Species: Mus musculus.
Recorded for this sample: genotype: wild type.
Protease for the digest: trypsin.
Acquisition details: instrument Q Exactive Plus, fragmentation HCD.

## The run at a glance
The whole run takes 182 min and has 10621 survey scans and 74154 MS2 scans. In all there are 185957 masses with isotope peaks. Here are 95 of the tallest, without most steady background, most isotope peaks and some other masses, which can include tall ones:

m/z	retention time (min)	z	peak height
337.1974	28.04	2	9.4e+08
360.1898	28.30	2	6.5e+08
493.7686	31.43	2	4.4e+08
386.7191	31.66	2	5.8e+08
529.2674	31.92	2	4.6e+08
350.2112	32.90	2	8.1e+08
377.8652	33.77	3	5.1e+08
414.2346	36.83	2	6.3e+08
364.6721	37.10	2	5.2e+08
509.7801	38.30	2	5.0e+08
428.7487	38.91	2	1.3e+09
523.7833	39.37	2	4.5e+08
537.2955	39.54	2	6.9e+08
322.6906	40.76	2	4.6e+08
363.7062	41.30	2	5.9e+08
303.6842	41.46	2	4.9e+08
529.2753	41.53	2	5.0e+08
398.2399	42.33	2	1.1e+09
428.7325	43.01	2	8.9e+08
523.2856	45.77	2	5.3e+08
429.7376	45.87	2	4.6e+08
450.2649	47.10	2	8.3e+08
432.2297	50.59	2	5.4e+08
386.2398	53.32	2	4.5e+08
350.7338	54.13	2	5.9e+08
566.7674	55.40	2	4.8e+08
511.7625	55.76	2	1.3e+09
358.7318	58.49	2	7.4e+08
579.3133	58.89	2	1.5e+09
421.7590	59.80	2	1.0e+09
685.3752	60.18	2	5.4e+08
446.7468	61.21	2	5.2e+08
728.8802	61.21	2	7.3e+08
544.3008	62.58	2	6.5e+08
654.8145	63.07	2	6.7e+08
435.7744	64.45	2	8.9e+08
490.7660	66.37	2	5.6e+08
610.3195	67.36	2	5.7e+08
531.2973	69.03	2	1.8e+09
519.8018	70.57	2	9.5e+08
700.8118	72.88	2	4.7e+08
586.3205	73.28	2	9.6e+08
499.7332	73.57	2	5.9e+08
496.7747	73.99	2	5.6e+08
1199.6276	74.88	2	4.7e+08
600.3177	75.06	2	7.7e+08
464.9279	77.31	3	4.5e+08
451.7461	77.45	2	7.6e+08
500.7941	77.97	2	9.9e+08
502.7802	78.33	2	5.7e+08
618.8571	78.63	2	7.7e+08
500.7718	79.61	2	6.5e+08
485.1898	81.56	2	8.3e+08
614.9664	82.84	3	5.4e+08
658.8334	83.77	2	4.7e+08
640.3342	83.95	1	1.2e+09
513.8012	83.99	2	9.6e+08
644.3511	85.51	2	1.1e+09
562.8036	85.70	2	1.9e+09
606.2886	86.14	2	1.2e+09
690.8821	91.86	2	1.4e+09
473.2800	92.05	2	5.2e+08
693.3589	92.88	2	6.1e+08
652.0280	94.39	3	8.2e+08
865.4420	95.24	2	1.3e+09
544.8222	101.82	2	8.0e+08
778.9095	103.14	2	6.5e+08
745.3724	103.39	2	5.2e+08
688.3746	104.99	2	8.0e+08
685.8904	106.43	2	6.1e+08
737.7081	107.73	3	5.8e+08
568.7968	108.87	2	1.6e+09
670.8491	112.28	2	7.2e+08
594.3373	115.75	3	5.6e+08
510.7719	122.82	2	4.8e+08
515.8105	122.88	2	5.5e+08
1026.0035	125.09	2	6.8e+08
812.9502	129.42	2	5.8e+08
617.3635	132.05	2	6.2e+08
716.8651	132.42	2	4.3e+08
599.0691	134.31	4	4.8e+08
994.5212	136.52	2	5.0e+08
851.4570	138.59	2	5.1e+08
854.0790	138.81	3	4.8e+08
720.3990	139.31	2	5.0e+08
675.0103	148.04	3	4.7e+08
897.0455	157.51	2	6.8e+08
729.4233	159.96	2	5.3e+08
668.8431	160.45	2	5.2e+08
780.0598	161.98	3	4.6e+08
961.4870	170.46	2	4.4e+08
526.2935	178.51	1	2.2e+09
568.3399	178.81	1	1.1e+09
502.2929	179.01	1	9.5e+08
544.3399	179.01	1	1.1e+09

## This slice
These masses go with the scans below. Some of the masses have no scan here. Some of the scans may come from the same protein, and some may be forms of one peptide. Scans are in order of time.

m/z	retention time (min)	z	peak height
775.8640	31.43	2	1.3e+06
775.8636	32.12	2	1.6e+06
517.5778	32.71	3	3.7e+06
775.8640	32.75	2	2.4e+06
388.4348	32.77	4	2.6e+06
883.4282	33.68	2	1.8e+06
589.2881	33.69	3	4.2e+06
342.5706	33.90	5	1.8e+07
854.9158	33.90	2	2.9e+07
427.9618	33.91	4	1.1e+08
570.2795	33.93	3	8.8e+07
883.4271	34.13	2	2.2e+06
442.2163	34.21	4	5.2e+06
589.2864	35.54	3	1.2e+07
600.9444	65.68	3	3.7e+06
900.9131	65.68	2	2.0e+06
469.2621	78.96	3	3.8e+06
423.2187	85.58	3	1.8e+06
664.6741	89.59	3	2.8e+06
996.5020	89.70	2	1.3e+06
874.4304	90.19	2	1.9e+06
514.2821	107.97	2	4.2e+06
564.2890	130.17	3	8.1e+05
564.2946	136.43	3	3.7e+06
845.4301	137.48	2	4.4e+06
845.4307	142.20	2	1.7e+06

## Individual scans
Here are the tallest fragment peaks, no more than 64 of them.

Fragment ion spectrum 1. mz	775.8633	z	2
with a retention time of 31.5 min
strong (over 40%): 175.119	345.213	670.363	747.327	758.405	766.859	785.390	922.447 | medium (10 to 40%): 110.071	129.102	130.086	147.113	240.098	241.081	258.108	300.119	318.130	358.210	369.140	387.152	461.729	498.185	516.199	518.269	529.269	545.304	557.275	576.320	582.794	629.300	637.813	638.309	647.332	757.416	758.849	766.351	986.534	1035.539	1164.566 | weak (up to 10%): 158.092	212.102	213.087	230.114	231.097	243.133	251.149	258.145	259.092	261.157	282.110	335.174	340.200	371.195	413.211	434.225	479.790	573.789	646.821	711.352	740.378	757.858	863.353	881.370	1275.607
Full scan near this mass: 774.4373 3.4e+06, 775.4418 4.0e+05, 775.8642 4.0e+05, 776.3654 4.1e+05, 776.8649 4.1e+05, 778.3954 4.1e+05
Candidate sequences:
* EEQELHDIH(cam)STR, probability 0.70
From: Neuronal membrane glycoprotein M6-a (Gpm6a, P35802), if the peptide is right
Matched peaks:
- immonium H, 110.071
- y1-NH3, 158.092
- y1, 175.119
- internal-EQ-CO, 230.114
- a2, 231.097
- internal-EQ-H2O, 240.098
- b2-H2O, 241.081
- internal-EL, 243.133
- internal-LH, 251.149
- internal-EQ, 258.108
- b2, 259.092
- b3-H2O, 369.140
- internal-QEL, 371.195
- b3, 387.152
- y7++, 461.729
- b4-H2O, 498.185
- b4, 516.199
- y8++, 518.269
- y4, 557.275
- y9-H2O++, 573.789
- y9++, 582.794
- y10-H2O++, 637.813
- y10-NH3++, 638.309
- y10++, 646.821
- y5, 670.363
- y11++, 711.352
- b6, 766.351
- parent-H2O++, 766.859
- y6, 785.390
- b7-H2O, 863.353
- b7, 881.370
- y7, 922.447
- y8, 1035.539
- y9, 1164.566
- y10-NH3, 1275.607

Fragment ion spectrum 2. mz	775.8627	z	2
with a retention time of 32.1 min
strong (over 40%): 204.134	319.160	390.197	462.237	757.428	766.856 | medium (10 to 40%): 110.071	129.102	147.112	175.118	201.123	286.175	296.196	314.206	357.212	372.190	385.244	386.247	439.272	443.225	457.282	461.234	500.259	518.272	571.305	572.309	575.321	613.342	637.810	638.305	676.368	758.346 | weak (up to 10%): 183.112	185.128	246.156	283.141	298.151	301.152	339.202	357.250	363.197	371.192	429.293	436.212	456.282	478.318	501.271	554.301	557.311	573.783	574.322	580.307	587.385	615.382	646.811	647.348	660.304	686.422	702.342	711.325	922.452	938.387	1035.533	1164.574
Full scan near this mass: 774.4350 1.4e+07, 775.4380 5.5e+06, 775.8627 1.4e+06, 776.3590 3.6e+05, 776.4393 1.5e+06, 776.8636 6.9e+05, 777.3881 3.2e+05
Candidate sequences:
* EEQELH(cam)DIHSTR, probability 0.65
* EEQELHD(cam)IHSTR, probability 0.05
Same sequence; the site is what is uncertain.
From: Neuronal membrane glycoprotein M6-a (Gpm6a, P35802), if the peptide is right
Matched peaks (first sequence):
- immonium H, 110.071
- y1, 175.118
- y3, 363.197
- internal-QEL, 371.192
- y4, 500.259
- y8++, 518.272
- y9-H2O++, 573.783
- y5, 613.342
- y10-H2O++, 637.810
- y10-NH3++, 638.305
- y10++, 646.811
- y11-H2O++, 702.342
- parent-H2O++, 766.856
- y7, 922.452
- b7, 938.387
- y8, 1035.533
- y9, 1164.574

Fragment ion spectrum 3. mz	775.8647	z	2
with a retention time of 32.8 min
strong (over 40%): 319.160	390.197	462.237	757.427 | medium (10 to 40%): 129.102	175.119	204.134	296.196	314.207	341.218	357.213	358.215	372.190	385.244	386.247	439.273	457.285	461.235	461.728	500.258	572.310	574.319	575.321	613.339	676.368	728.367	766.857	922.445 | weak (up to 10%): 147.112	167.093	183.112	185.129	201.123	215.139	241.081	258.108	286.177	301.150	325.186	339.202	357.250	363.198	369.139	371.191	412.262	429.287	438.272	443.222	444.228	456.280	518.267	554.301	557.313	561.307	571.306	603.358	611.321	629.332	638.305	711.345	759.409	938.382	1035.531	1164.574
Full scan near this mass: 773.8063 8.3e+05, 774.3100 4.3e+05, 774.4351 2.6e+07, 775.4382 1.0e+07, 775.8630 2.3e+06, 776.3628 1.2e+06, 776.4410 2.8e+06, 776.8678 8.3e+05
Candidate sequences:
* EEQELH(cam)DIHSTR, probability 0.90
From: Neuronal membrane glycoprotein M6-a (Gpm6a, P35802)
Matched peaks:
- y1, 175.119
- b2-H2O, 241.081
- y3, 363.198
- b3-H2O, 369.139
- y7++, 461.728
- y4, 500.258
- y8++, 518.267
- y5, 613.339
- y10-NH3++, 638.305
- y11++, 711.345
- y6, 728.367
- parent-H2O++, 766.857
- y7, 922.445
- b7, 938.382
- y8, 1035.531
- y9, 1164.574

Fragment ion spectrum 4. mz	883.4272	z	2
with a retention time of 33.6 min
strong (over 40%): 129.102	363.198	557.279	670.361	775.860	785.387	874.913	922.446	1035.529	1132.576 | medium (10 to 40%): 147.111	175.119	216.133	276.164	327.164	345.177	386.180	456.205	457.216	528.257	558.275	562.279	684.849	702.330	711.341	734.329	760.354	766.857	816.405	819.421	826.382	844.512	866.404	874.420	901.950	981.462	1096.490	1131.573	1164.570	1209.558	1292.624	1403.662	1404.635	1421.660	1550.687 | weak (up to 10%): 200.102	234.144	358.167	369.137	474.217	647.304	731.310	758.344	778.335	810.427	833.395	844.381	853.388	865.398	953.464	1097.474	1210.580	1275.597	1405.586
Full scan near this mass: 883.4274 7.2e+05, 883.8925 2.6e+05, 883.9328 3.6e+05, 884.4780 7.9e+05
Relative to scan 3, the neutral mass is about 215.12 Da heavier. The peaks in common include that scan's y1, y3, y7, y8, y9 and y11++.
Candidate sequences:
* SKEEQELHDIH(cam)STR, probability 0.90
From: Neuronal membrane glycoprotein M6-a (Gpm6a, P35802)
Matched peaks:
- y1, 175.119
- b2, 216.133
- y2, 276.164
- b3-H2O, 327.164
- b3, 345.177
- y3, 363.198
- b4-H2O, 456.205
- b4, 474.217
- y4, 557.279
- y5, 670.361
- b11++, 702.330
- y11++, 711.341
- b6, 731.310
- y12-H2O++, 766.857
- y12++, 775.860
- y6, 785.387
- b7-H2O, 826.382
- parent-H2O++, 874.420
- parent-NH3++, 874.913
- y7, 922.446
- a8, 953.464
- b8, 981.462
- y8, 1035.529
- b9, 1096.490
- y9, 1164.570
- b10, 1209.558
- y10-NH3, 1275.597
- y10, 1292.624
- b11, 1403.662
- y11-NH3, 1404.635
- y11, 1421.660

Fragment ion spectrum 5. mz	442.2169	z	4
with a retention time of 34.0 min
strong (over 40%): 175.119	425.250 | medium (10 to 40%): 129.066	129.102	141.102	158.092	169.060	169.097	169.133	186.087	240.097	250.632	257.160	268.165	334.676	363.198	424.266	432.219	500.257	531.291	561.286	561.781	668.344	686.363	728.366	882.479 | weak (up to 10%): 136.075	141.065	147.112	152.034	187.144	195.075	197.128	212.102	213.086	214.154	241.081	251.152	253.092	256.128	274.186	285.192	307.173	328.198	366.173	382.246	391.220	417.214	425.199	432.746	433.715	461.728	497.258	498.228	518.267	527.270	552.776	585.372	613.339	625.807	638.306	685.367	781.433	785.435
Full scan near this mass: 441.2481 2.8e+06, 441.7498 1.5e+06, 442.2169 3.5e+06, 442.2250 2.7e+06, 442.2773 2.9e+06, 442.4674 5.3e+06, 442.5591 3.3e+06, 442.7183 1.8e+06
Candidate sequences: no peptide assigned

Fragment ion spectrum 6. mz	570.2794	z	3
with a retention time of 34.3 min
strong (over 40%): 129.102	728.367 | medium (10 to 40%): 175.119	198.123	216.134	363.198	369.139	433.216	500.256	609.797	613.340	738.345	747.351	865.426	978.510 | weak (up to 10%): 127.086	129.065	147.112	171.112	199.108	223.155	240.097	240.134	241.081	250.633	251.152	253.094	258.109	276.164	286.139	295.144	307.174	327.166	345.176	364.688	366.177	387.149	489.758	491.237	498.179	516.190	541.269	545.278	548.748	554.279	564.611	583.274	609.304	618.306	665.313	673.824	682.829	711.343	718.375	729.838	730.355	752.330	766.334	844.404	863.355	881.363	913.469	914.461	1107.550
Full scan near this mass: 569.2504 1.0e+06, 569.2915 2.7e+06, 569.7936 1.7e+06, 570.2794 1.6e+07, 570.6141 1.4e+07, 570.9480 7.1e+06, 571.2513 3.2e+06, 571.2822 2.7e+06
Against scan 4, the neutral mass is about 57.02 Da lighter. The peaks in common include that scan's b2, b3, y1, y2 and y3. Moved by the same mass, divided by the ion's charge: scan 4's b11++ to 673.824, y4 to 500.256, y5 to 613.340, y6 to 728.367, y7 to 865.426.
Candidate sequences:
* SKEEQELHDIHSTR, probability 0.99
From: Neuronal membrane glycoprotein M6-a (Gpm6a, P35802)
Matched peaks:
- y1, 175.119
- b2-H2O, 198.123
- b2-NH3, 199.108
- b2, 216.134
- internal-EQ-H2O, 240.097
- y4++, 250.633
- internal-HD, 253.094
- internal-EQ, 258.109
- y2, 276.164
- y5++, 307.174
- b3-H2O, 327.166
- b3, 345.176
- y3, 363.198
- y6++, 364.688
- internal-LHD, 366.177
- internal-EEQ-H2O, 369.139
- internal-EEQ, 387.149
- y7++, 433.216
- y8++, 489.758
- b8++, 491.237
- y4, 500.256
- internal-EEQE, 516.190
- y13+++, 541.269
- y9-H2O++, 545.278
- b9++, 548.748
- y9++, 554.279
- y10-H2O++, 609.304
- y10-NH3++, 609.797
- y5, 613.340
- y10++, 618.306
- b11++, 673.824
- y11++, 682.829
- y6-NH3, 711.343
- y6, 728.367
- y12-H2O++, 738.345
- y12++, 747.351
- b7, 844.404
- y7, 865.426
- y8, 978.510
- y9, 1107.550

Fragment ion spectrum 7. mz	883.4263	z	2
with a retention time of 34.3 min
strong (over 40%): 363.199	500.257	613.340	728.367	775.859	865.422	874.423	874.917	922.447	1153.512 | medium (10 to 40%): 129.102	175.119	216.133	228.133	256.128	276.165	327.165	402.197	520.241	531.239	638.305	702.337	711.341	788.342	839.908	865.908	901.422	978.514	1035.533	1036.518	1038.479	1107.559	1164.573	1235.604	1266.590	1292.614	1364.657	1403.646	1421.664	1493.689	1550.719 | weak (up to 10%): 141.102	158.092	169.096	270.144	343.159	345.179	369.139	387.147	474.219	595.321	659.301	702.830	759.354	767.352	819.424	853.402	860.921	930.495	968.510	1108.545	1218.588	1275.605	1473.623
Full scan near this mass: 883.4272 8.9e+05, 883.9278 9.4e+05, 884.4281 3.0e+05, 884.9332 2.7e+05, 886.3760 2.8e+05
Same precursor as scan 4. A modification may sit on another residue here, which would move the fragments between the two sites. Recurring here: that scan's b11, b11++, y1, y2, y3, y11, y11++ and y12++.
Candidate sequences:
* SKEE(cam)QELHDIHSTR, probability 0.65
* SKEEQE(cam)LHDIHSTR, probability 0.05
Same sequence; the site is what is uncertain.
From: Neuronal membrane glycoprotein M6-a (Gpm6a, P35802), if the peptide is right
Matched peaks (first sequence):
- y1-NH3, 158.092
- y1, 175.119
- b2, 216.133
- y2, 276.165
- b3-H2O, 327.165
- b3, 345.179
- y3, 363.199
- y4, 500.257
- b4, 531.239
- y5-H2O, 595.321
- y5, 613.340
- b5, 659.301
- b11++, 702.337
- y11-NH3++, 702.830
- y11++, 711.341
- y6, 728.367
- y12-NH3++, 767.352
- y12++, 775.859
- b6, 788.342
- y13++, 839.908
- y7, 865.422
- parent-H2O++, 874.423
- parent-NH3++, 874.917
- b7, 901.422
- y8, 978.514
- b8, 1038.479
- y9, 1107.559
- b9, 1153.512
- y10-NH3, 1218.588
- y10, 1235.604
- b10, 1266.590
- b11, 1403.646
- y11, 1421.664
- y12, 1550.719

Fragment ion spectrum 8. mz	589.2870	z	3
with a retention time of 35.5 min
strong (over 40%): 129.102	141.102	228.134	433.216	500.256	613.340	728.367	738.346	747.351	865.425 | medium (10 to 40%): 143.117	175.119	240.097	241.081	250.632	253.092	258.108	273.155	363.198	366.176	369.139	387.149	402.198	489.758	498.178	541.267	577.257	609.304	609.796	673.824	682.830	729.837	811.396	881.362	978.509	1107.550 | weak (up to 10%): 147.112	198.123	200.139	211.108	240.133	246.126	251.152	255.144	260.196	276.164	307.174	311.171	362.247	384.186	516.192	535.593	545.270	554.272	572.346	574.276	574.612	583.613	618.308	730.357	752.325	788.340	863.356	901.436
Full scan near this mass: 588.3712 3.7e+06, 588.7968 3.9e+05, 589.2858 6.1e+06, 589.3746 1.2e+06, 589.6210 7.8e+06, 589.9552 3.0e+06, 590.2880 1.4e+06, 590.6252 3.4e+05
Same neutral mass as scan 4, at another charge, but 2 min later. A modification may sit on another residue here, which would move the fragments between the two sites. Shared peaks include that scan's y1, y2 and y3.
Candidate sequences:
* (cam)-SKEEQELHDIHSTR, probability 0.70
* SK(cam)EEQELHDIHSTR, probability 0.15
Same sequence; the site is what is uncertain.
From: Neuronal membrane glycoprotein M6-a (Gpm6a, P35802)
Matched peaks (first sequence):
- y1, 175.119
- internal-EQ-H2O, 240.097
- y4++, 250.632
- internal-HD, 253.092
- b2-H2O, 255.144
- internal-EQ, 258.108
- b2, 273.155
- y2, 276.164
- y5++, 307.174
- y3, 363.198
- internal-LHD, 366.176
- internal-EEQ-H2O, 369.139
- b3-H2O, 384.186
- internal-EEQ, 387.149
- b3, 402.198
- y7++, 433.216
- y8++, 489.758
- y4, 500.256
- internal-EEQE, 516.192
- y13+++, 541.267
- y9-H2O++, 545.270
- b9++, 577.257
- parent-NH3+++, 583.613
- y10-H2O++, 609.304
- y10-NH3++, 609.796
- y5, 613.340
- y10++, 618.308
- y11-H2O++, 673.824
- y11++, 682.830
- y6, 728.367
- y12-H2O++, 738.346
- y12++, 747.351
- b6, 788.340
- y13++, 811.396
- y7, 865.425
- y8, 978.509
- y9, 1107.550

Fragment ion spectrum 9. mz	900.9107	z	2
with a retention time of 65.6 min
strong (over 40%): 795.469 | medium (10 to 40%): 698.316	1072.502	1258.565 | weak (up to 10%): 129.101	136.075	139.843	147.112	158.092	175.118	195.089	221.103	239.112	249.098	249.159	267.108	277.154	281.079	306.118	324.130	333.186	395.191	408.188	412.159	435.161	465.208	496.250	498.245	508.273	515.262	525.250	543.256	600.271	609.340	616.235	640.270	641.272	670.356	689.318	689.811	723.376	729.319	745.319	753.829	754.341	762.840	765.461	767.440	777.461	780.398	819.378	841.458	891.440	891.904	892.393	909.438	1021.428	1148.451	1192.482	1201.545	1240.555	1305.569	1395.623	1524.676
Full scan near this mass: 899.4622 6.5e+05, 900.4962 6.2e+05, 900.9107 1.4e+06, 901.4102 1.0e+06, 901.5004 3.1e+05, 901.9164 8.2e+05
Candidate sequences:
* YLEHGEYEGNLYGTR, probability 0.99
From: MAGUK p55 subfamily member 2 (Mpp2, Q9WV34)
Matched peaks:
- immonium Y, 136.075
- y1-NH3, 158.092
- y1, 175.118
- internal-HG, 195.089
- internal-EH-CO, 239.112
- internal-EH-H2O, 249.098
- a2, 249.159
- internal-EH, 267.108
- b2, 277.154
- internal-EHG-H2O, 306.118
- internal-EHG, 324.130
- y3, 333.186
- y4, 496.250
- a4, 515.262
- b4, 543.256
- b5, 600.271
- y12++, 698.316
- y6, 723.376
- b6, 729.319
- y13-H2O++, 753.829
- y13++, 762.840
- y7, 780.398
- y14++, 819.378
- parent-H2O++, 891.904
- y8, 909.438
- b8, 1021.428
- y9, 1072.502
- b10, 1192.482
- y10, 1201.545
- y11-H2O, 1240.555
- y11, 1258.565
- b11, 1305.569
- y12, 1395.623
- y13, 1524.676

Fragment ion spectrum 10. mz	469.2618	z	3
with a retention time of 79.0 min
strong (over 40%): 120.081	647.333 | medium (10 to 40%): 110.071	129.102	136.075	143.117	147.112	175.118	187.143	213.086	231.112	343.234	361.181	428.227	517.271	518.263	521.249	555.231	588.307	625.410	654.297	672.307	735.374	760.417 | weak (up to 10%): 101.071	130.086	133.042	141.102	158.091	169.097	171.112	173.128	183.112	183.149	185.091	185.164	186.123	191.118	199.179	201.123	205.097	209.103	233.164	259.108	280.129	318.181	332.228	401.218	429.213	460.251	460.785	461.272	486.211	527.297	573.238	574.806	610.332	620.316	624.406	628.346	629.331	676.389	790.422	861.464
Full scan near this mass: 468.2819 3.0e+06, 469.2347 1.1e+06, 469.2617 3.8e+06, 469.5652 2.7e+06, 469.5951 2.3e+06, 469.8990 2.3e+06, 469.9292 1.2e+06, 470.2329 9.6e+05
Candidate sequences:
* QFGIVTIGEEK(cam)K, probability 0.75
From: Neuronal membrane glycoprotein M6-a (Gpm6a, P35802), if the peptide is right
Matched peaks:
- a1, 101.071
- immonium F, 120.081
- y1-H2O, 129.102
- y1-NH3, 130.086
- y1, 147.112
- b2-NH3, 259.108
- internal-FGI, 318.181
- y2, 332.228
- b4-H2O, 428.227
- b4-NH3, 429.213
- y3, 461.272
- b5-H2O, 527.297
- b6-H2O, 628.346
- b6-NH3, 629.331
- y5, 647.333
- y6, 760.417
- y7, 861.464

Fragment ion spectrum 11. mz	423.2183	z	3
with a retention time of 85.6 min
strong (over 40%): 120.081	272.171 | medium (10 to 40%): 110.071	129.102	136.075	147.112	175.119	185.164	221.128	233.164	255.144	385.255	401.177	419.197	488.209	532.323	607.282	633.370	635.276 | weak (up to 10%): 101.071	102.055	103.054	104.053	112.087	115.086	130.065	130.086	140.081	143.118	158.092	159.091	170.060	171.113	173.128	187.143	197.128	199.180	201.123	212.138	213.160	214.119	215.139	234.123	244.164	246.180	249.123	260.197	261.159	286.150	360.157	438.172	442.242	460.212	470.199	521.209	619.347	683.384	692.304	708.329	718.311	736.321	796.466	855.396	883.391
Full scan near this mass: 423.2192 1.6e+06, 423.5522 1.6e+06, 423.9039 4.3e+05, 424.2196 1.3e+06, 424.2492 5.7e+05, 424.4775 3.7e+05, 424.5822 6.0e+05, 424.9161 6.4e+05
Candidate sequences:
* REDSFTFIPR, probability 0.99
From: Guanylate cyclase soluble subunit alpha-2 (Gucy1a2, F8VQK3)
Matched peaks:
- immonium E, 102.055
- immonium R-NH3, 112.087
- immonium F, 120.081
- y1-NH3, 158.092
- y1, 175.119
- internal-FT-CO, 221.128
- internal-FI-CO, 233.164
- internal-FT, 249.123
- y2-NH3, 255.144
- internal-FI, 261.159
- y2, 272.171
- b2, 286.150
- y3, 385.255
- b3, 401.177
- a4, 460.212
- b4-H2O, 470.199
- b4, 488.209
- y4, 532.323
- a5, 607.282
- y5, 633.370
- b5, 635.276
- a6, 708.329
- b6-H2O, 718.311
- b6, 736.321
- a7, 855.396
- b7, 883.391

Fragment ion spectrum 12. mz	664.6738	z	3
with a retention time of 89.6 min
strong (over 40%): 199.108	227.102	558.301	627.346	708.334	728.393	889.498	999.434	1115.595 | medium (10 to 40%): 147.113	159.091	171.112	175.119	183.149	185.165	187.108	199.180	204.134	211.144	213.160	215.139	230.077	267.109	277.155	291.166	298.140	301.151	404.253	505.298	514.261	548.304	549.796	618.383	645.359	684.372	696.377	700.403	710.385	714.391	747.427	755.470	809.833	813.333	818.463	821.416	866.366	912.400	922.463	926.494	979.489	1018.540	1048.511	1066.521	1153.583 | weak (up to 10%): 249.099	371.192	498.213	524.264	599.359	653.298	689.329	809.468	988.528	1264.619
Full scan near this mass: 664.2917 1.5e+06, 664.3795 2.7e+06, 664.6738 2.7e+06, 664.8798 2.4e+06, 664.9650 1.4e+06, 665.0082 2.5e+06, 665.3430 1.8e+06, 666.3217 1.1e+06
Candidate sequences:
* RDLELTPTSGTLC(cam)GSLSGK, probability 0.99
From: MAGUK p55 subfamily member 2 (Mpp2, Q9WV34)
Matched peaks:
- y1, 147.113
- y2-NH3, 187.108
- y2, 204.134
- y3, 291.166
- y4, 404.253
- b4, 514.261
- y6, 548.304
- b5, 627.346
- a6, 700.403
- y7, 708.334
- b6-H2O, 710.385
- b6, 728.393
- y8, 821.416
- y9, 922.463
- b8, 926.494
- y10, 979.489
- y11-H2O, 1048.511
- y11, 1066.521
- b11-H2O, 1153.583
- y13, 1264.619

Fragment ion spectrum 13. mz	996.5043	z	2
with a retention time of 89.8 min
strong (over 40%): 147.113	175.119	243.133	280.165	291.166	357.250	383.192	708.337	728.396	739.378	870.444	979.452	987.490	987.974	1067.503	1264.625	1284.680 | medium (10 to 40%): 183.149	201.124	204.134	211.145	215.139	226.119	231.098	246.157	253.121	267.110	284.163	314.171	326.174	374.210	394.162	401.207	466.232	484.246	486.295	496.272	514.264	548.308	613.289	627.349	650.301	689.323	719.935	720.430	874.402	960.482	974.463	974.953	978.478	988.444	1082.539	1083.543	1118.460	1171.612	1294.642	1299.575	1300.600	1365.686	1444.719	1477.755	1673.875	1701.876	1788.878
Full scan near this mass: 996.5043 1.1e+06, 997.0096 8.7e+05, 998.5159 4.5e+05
The same neutral mass as scan 12, at another charge and at about the same time. The peaks in common include scan 12's b5, b6, y1, y2, y3, y6, y7 and y13.
Candidate sequences:
* RDLELTPTSGTLC(cam)GSLSGK, probability 0.99
From: MAGUK p55 subfamily member 2 (Mpp2, Q9WV34)
Matched peaks:
- y1, 147.113
- y2, 204.134
- y3, 291.166
- b4, 514.264
- y6, 548.308
- b5, 627.349
- y7, 708.337
- b6, 728.396
- parent-H2O++, 987.490
- b11, 1171.612
- y13, 1264.625
- b12, 1284.680
- y14, 1365.686
- b13, 1444.719
- b16, 1701.876
- b17, 1788.878

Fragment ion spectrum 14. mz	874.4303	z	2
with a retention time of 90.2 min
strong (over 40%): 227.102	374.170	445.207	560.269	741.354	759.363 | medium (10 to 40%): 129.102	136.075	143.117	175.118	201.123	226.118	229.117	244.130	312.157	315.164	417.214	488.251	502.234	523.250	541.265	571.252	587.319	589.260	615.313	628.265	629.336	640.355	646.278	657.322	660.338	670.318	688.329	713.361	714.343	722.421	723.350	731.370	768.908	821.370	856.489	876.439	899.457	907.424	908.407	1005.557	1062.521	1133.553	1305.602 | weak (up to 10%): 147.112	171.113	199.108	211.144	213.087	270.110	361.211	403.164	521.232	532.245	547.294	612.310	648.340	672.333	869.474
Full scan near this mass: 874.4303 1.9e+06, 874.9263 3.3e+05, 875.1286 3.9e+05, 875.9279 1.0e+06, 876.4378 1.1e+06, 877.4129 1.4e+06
Candidate sequences:
* VETIGDAYC(cam)VASGLHR, probability 0.90
From: Guanylate cyclase soluble subunit alpha-2 (Gucy1a2, F8VQK3)
Matched peaks:
- immonium Y, 136.075
- y1, 175.118
- a2, 201.123
- b2, 229.117
- b3-H2O, 312.157
- y9-NH3++, 523.250
- y6, 640.355
- y8, 899.457
- y9, 1062.521
- y10, 1133.553
- y12, 1305.602

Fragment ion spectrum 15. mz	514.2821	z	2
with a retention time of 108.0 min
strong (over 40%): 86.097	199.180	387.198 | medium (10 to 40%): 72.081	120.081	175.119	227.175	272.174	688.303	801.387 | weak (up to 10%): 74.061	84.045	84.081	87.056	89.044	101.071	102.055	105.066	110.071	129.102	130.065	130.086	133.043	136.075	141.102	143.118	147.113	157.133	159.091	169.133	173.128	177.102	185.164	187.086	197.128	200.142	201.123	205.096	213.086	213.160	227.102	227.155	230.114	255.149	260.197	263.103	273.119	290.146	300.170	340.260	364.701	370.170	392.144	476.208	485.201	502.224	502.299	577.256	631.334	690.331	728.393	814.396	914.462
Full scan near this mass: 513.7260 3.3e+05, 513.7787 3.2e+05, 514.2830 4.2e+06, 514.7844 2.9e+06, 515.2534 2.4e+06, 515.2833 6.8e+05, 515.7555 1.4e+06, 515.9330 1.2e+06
Candidate sequences:
* LILWDPDR, probability 0.99
From: MAGUK p55 subfamily member 2 (Mpp2, Q9WV34)
Matched peaks:
- immonium L/I, 86.097
- immonium W, 159.091
- y1, 175.119
- a2, 199.180
- internal-DP, 213.086
- b2, 227.175
- internal-LW-CO, 272.174
- y2-NH3, 273.119
- y2, 290.146
- internal-LW, 300.170
- b3, 340.260
- y3-NH3, 370.170
- y3, 387.198
- y4-NH3, 485.201
- y4, 502.224
- y5, 688.303
- y6, 801.387

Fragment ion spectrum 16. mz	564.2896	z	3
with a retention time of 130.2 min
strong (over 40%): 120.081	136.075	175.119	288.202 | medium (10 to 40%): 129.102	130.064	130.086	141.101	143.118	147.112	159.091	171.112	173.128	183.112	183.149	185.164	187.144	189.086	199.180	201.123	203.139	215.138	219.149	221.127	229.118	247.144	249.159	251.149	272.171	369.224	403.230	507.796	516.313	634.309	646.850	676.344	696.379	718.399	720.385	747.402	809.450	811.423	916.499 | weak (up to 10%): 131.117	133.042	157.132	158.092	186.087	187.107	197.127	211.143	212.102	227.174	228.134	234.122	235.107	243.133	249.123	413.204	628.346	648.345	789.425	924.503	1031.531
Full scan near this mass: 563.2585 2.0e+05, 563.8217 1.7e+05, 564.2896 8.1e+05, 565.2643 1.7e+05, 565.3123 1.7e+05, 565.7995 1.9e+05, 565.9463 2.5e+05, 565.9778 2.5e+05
Candidate sequences:
* N(deam)TTLVEGANLC(cam)LDLR picked at isotope +1, probability 0.85
From: Neuronal membrane glycoprotein M6-a (Gpm6a, P35802)
Matched peaks:
- immonium C(cam), 133.042
- y1-NH3, 158.092
- y1, 175.119
- a2, 189.086
- y2, 288.202
- y3, 403.230
- b4-H2O, 413.204
- y4, 516.313
- y5, 676.344
- y6, 789.425
- y9, 1031.531

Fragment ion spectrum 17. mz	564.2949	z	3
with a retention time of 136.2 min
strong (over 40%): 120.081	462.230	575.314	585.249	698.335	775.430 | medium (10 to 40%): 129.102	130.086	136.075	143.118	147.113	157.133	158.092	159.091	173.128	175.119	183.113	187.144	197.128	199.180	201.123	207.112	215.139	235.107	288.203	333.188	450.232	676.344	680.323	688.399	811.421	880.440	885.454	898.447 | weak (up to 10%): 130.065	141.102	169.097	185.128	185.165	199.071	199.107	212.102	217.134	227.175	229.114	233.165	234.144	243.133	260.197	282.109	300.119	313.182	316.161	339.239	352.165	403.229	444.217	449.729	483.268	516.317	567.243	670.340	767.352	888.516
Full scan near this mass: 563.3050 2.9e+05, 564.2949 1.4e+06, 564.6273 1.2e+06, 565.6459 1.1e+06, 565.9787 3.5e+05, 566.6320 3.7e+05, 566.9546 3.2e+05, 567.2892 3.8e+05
Candidate sequences:
* NTTLVEGANLC(cam)LDLR picked at isotope +2, probability 0.85
From: Neuronal membrane glycoprotein M6-a (Gpm6a, P35802)
Matched peaks:
- y1-NH3, 158.092
- y1, 175.119
- b2-NH3, 199.071
- y2, 288.203
- b3-NH3, 300.119
- y3, 403.229
- y4, 516.317
- y5, 676.344
- b7-NH3, 698.335
- y7-H2O, 885.454

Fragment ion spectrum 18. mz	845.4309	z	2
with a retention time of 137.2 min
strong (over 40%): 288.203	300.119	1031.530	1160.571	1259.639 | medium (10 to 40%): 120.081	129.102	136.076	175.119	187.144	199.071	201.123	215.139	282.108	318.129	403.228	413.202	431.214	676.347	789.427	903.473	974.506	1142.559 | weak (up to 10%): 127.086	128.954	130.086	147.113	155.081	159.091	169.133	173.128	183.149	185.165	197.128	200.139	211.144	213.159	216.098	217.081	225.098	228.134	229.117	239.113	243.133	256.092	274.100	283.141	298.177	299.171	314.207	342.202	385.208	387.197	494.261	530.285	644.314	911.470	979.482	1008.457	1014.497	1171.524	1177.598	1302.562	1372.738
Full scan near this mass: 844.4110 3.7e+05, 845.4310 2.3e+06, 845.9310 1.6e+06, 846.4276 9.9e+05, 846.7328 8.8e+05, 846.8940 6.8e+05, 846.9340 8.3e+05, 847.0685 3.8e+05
Candidate sequences:
* N(deam)TTLVEGANLC(cam)LDLR, probability 0.98
From: Neuronal membrane glycoprotein M6-a (Gpm6a, P35802)
Matched peaks:
- y1, 175.119
- internal-LV-CO, 185.165
- internal-TL-CO, 187.144
- internal-TL-H2O, 197.128
- b2-H2O, 199.071
- internal-NL-CO, 200.139
- internal-VE-CO, 201.123
- internal-LV, 213.159
- internal-TL, 215.139
- b2, 217.081
- internal-NL, 228.134
- internal-VE, 229.117
- y2, 288.203
- internal-ANL, 299.171
- b3-H2O, 300.119
- internal-TLV, 314.207
- b3, 318.129
- internal-LVE, 342.202
- y3, 403.228
- b4-H2O, 413.202
- b4, 431.214
- b5, 530.285
- y5, 676.347
- y6, 789.427
- y7, 903.473
- y8, 974.506
- y9, 1031.530
- y10-H2O, 1142.559
- y10, 1160.571
- y11, 1259.639
- y12, 1372.738

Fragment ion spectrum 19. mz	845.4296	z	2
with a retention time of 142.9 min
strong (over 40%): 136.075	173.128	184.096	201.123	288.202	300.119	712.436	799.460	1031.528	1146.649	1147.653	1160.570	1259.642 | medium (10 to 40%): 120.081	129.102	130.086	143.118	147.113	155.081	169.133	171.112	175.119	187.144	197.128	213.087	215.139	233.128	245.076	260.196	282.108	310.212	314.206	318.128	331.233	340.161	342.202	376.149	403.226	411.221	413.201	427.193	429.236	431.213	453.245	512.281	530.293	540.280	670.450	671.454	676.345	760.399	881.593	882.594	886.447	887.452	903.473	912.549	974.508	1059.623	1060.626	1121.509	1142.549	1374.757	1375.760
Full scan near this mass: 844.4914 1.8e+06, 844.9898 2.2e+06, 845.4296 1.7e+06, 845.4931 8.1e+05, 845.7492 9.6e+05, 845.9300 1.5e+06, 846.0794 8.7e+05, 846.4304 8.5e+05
The same precursor as scan 18, but 6 min later. Recurring here: that scan's y2, y3, y5, y7, y8, y9, y10 and y11.
Candidate sequences:
* N(deam)TTLVEGANLC(cam)LDLR, probability 0.98
From: Neuronal membrane glycoprotein M6-a (Gpm6a, P35802)
Matched peaks:
- y1, 175.119
- y2, 288.202
- b3-H2O, 300.119
- internal-TLV, 314.206
- b3, 318.128
- internal-LVE, 342.202
- y3, 403.226
- b4-H2O, 413.201
- b4, 431.213
- y5, 676.345
- y7-NH3, 886.447
- y7, 903.473
- y8, 974.508
- y9, 1031.528
- y10-H2O, 1142.549
- y10, 1160.570
- y11, 1259.642

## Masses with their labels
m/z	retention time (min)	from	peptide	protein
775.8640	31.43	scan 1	EEQELHDIH(cam)STR (uncertain)	Gpm6a, if the peptide is right
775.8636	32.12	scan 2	EEQELH(cam)DIHSTR (uncertain)	Gpm6a, if the peptide is right
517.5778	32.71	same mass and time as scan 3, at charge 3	EEQELH(cam)DIHSTR	Gpm6a
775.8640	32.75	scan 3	EEQELH(cam)DIHSTR	Gpm6a
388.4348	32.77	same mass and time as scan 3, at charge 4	EEQELH(cam)DIHSTR	Gpm6a
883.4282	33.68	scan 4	SKEEQELHDIH(cam)STR	Gpm6a
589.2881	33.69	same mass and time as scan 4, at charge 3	SKEEQELHDIH(cam)STR	Gpm6a
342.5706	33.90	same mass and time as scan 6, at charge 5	SKEEQELHDIHSTR	Gpm6a
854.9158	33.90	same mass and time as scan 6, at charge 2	SKEEQELHDIHSTR	Gpm6a
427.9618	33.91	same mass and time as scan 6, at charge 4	SKEEQELHDIHSTR	Gpm6a
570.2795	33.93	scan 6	SKEEQELHDIHSTR	Gpm6a
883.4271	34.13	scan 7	SKEE(cam)QELHDIHSTR (uncertain)	Gpm6a, if the peptide is right
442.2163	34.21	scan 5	not assigned	-
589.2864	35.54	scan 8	(cam)-SKEEQELHDIHSTR (site uncertain)	Gpm6a
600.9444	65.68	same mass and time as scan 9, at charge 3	YLEHGEYEGNLYGTR	Mpp2
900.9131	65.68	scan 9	YLEHGEYEGNLYGTR	Mpp2
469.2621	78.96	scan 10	QFGIVTIGEEK(cam)K (uncertain)	Gpm6a, if the peptide is right
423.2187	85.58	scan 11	REDSFTFIPR	Gucy1a2
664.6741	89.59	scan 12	RDLELTPTSGTLC(cam)GSLSGK	Mpp2
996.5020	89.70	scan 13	RDLELTPTSGTLC(cam)GSLSGK	Mpp2
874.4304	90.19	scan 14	VETIGDAYC(cam)VASGLHR	Gucy1a2
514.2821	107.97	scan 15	LILWDPDR	Mpp2
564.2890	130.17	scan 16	N(deam)TTLVEGANLC(cam)LDLR picked at isotope +1	Gpm6a
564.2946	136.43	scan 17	NTTLVEGANLC(cam)LDLR picked at isotope +2	Gpm6a
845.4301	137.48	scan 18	N(deam)TTLVEGANLC(cam)LDLR	Gpm6a
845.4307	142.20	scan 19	N(deam)TTLVEGANLC(cam)LDLR	Gpm6a

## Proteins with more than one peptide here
- Scans 3, 4, 6, 8, 16, 17, 18 and 19: 3 peptides of Neuronal membrane glycoprotein M6-a (Gpm6a, P35802). These scans cover residues 164-178 and 256-269 of its 278 residues. Scans 1, 2, 7 and 10 may belong here too.
- Scans 9, 12, 13 and 15: 3 peptides of MAGUK p55 subfamily member 2 (Mpp2, Q9WV34). These scans cover residues 298-316, 370-377 and 416-430 of its 552 residues.
- Scans 11 and 14: 2 peptides of Guanylate cyclase soluble subunit alpha-2 (Gucy1a2, F8VQK3). These scans cover residues 563-578 and 666-675 of its 730 residues.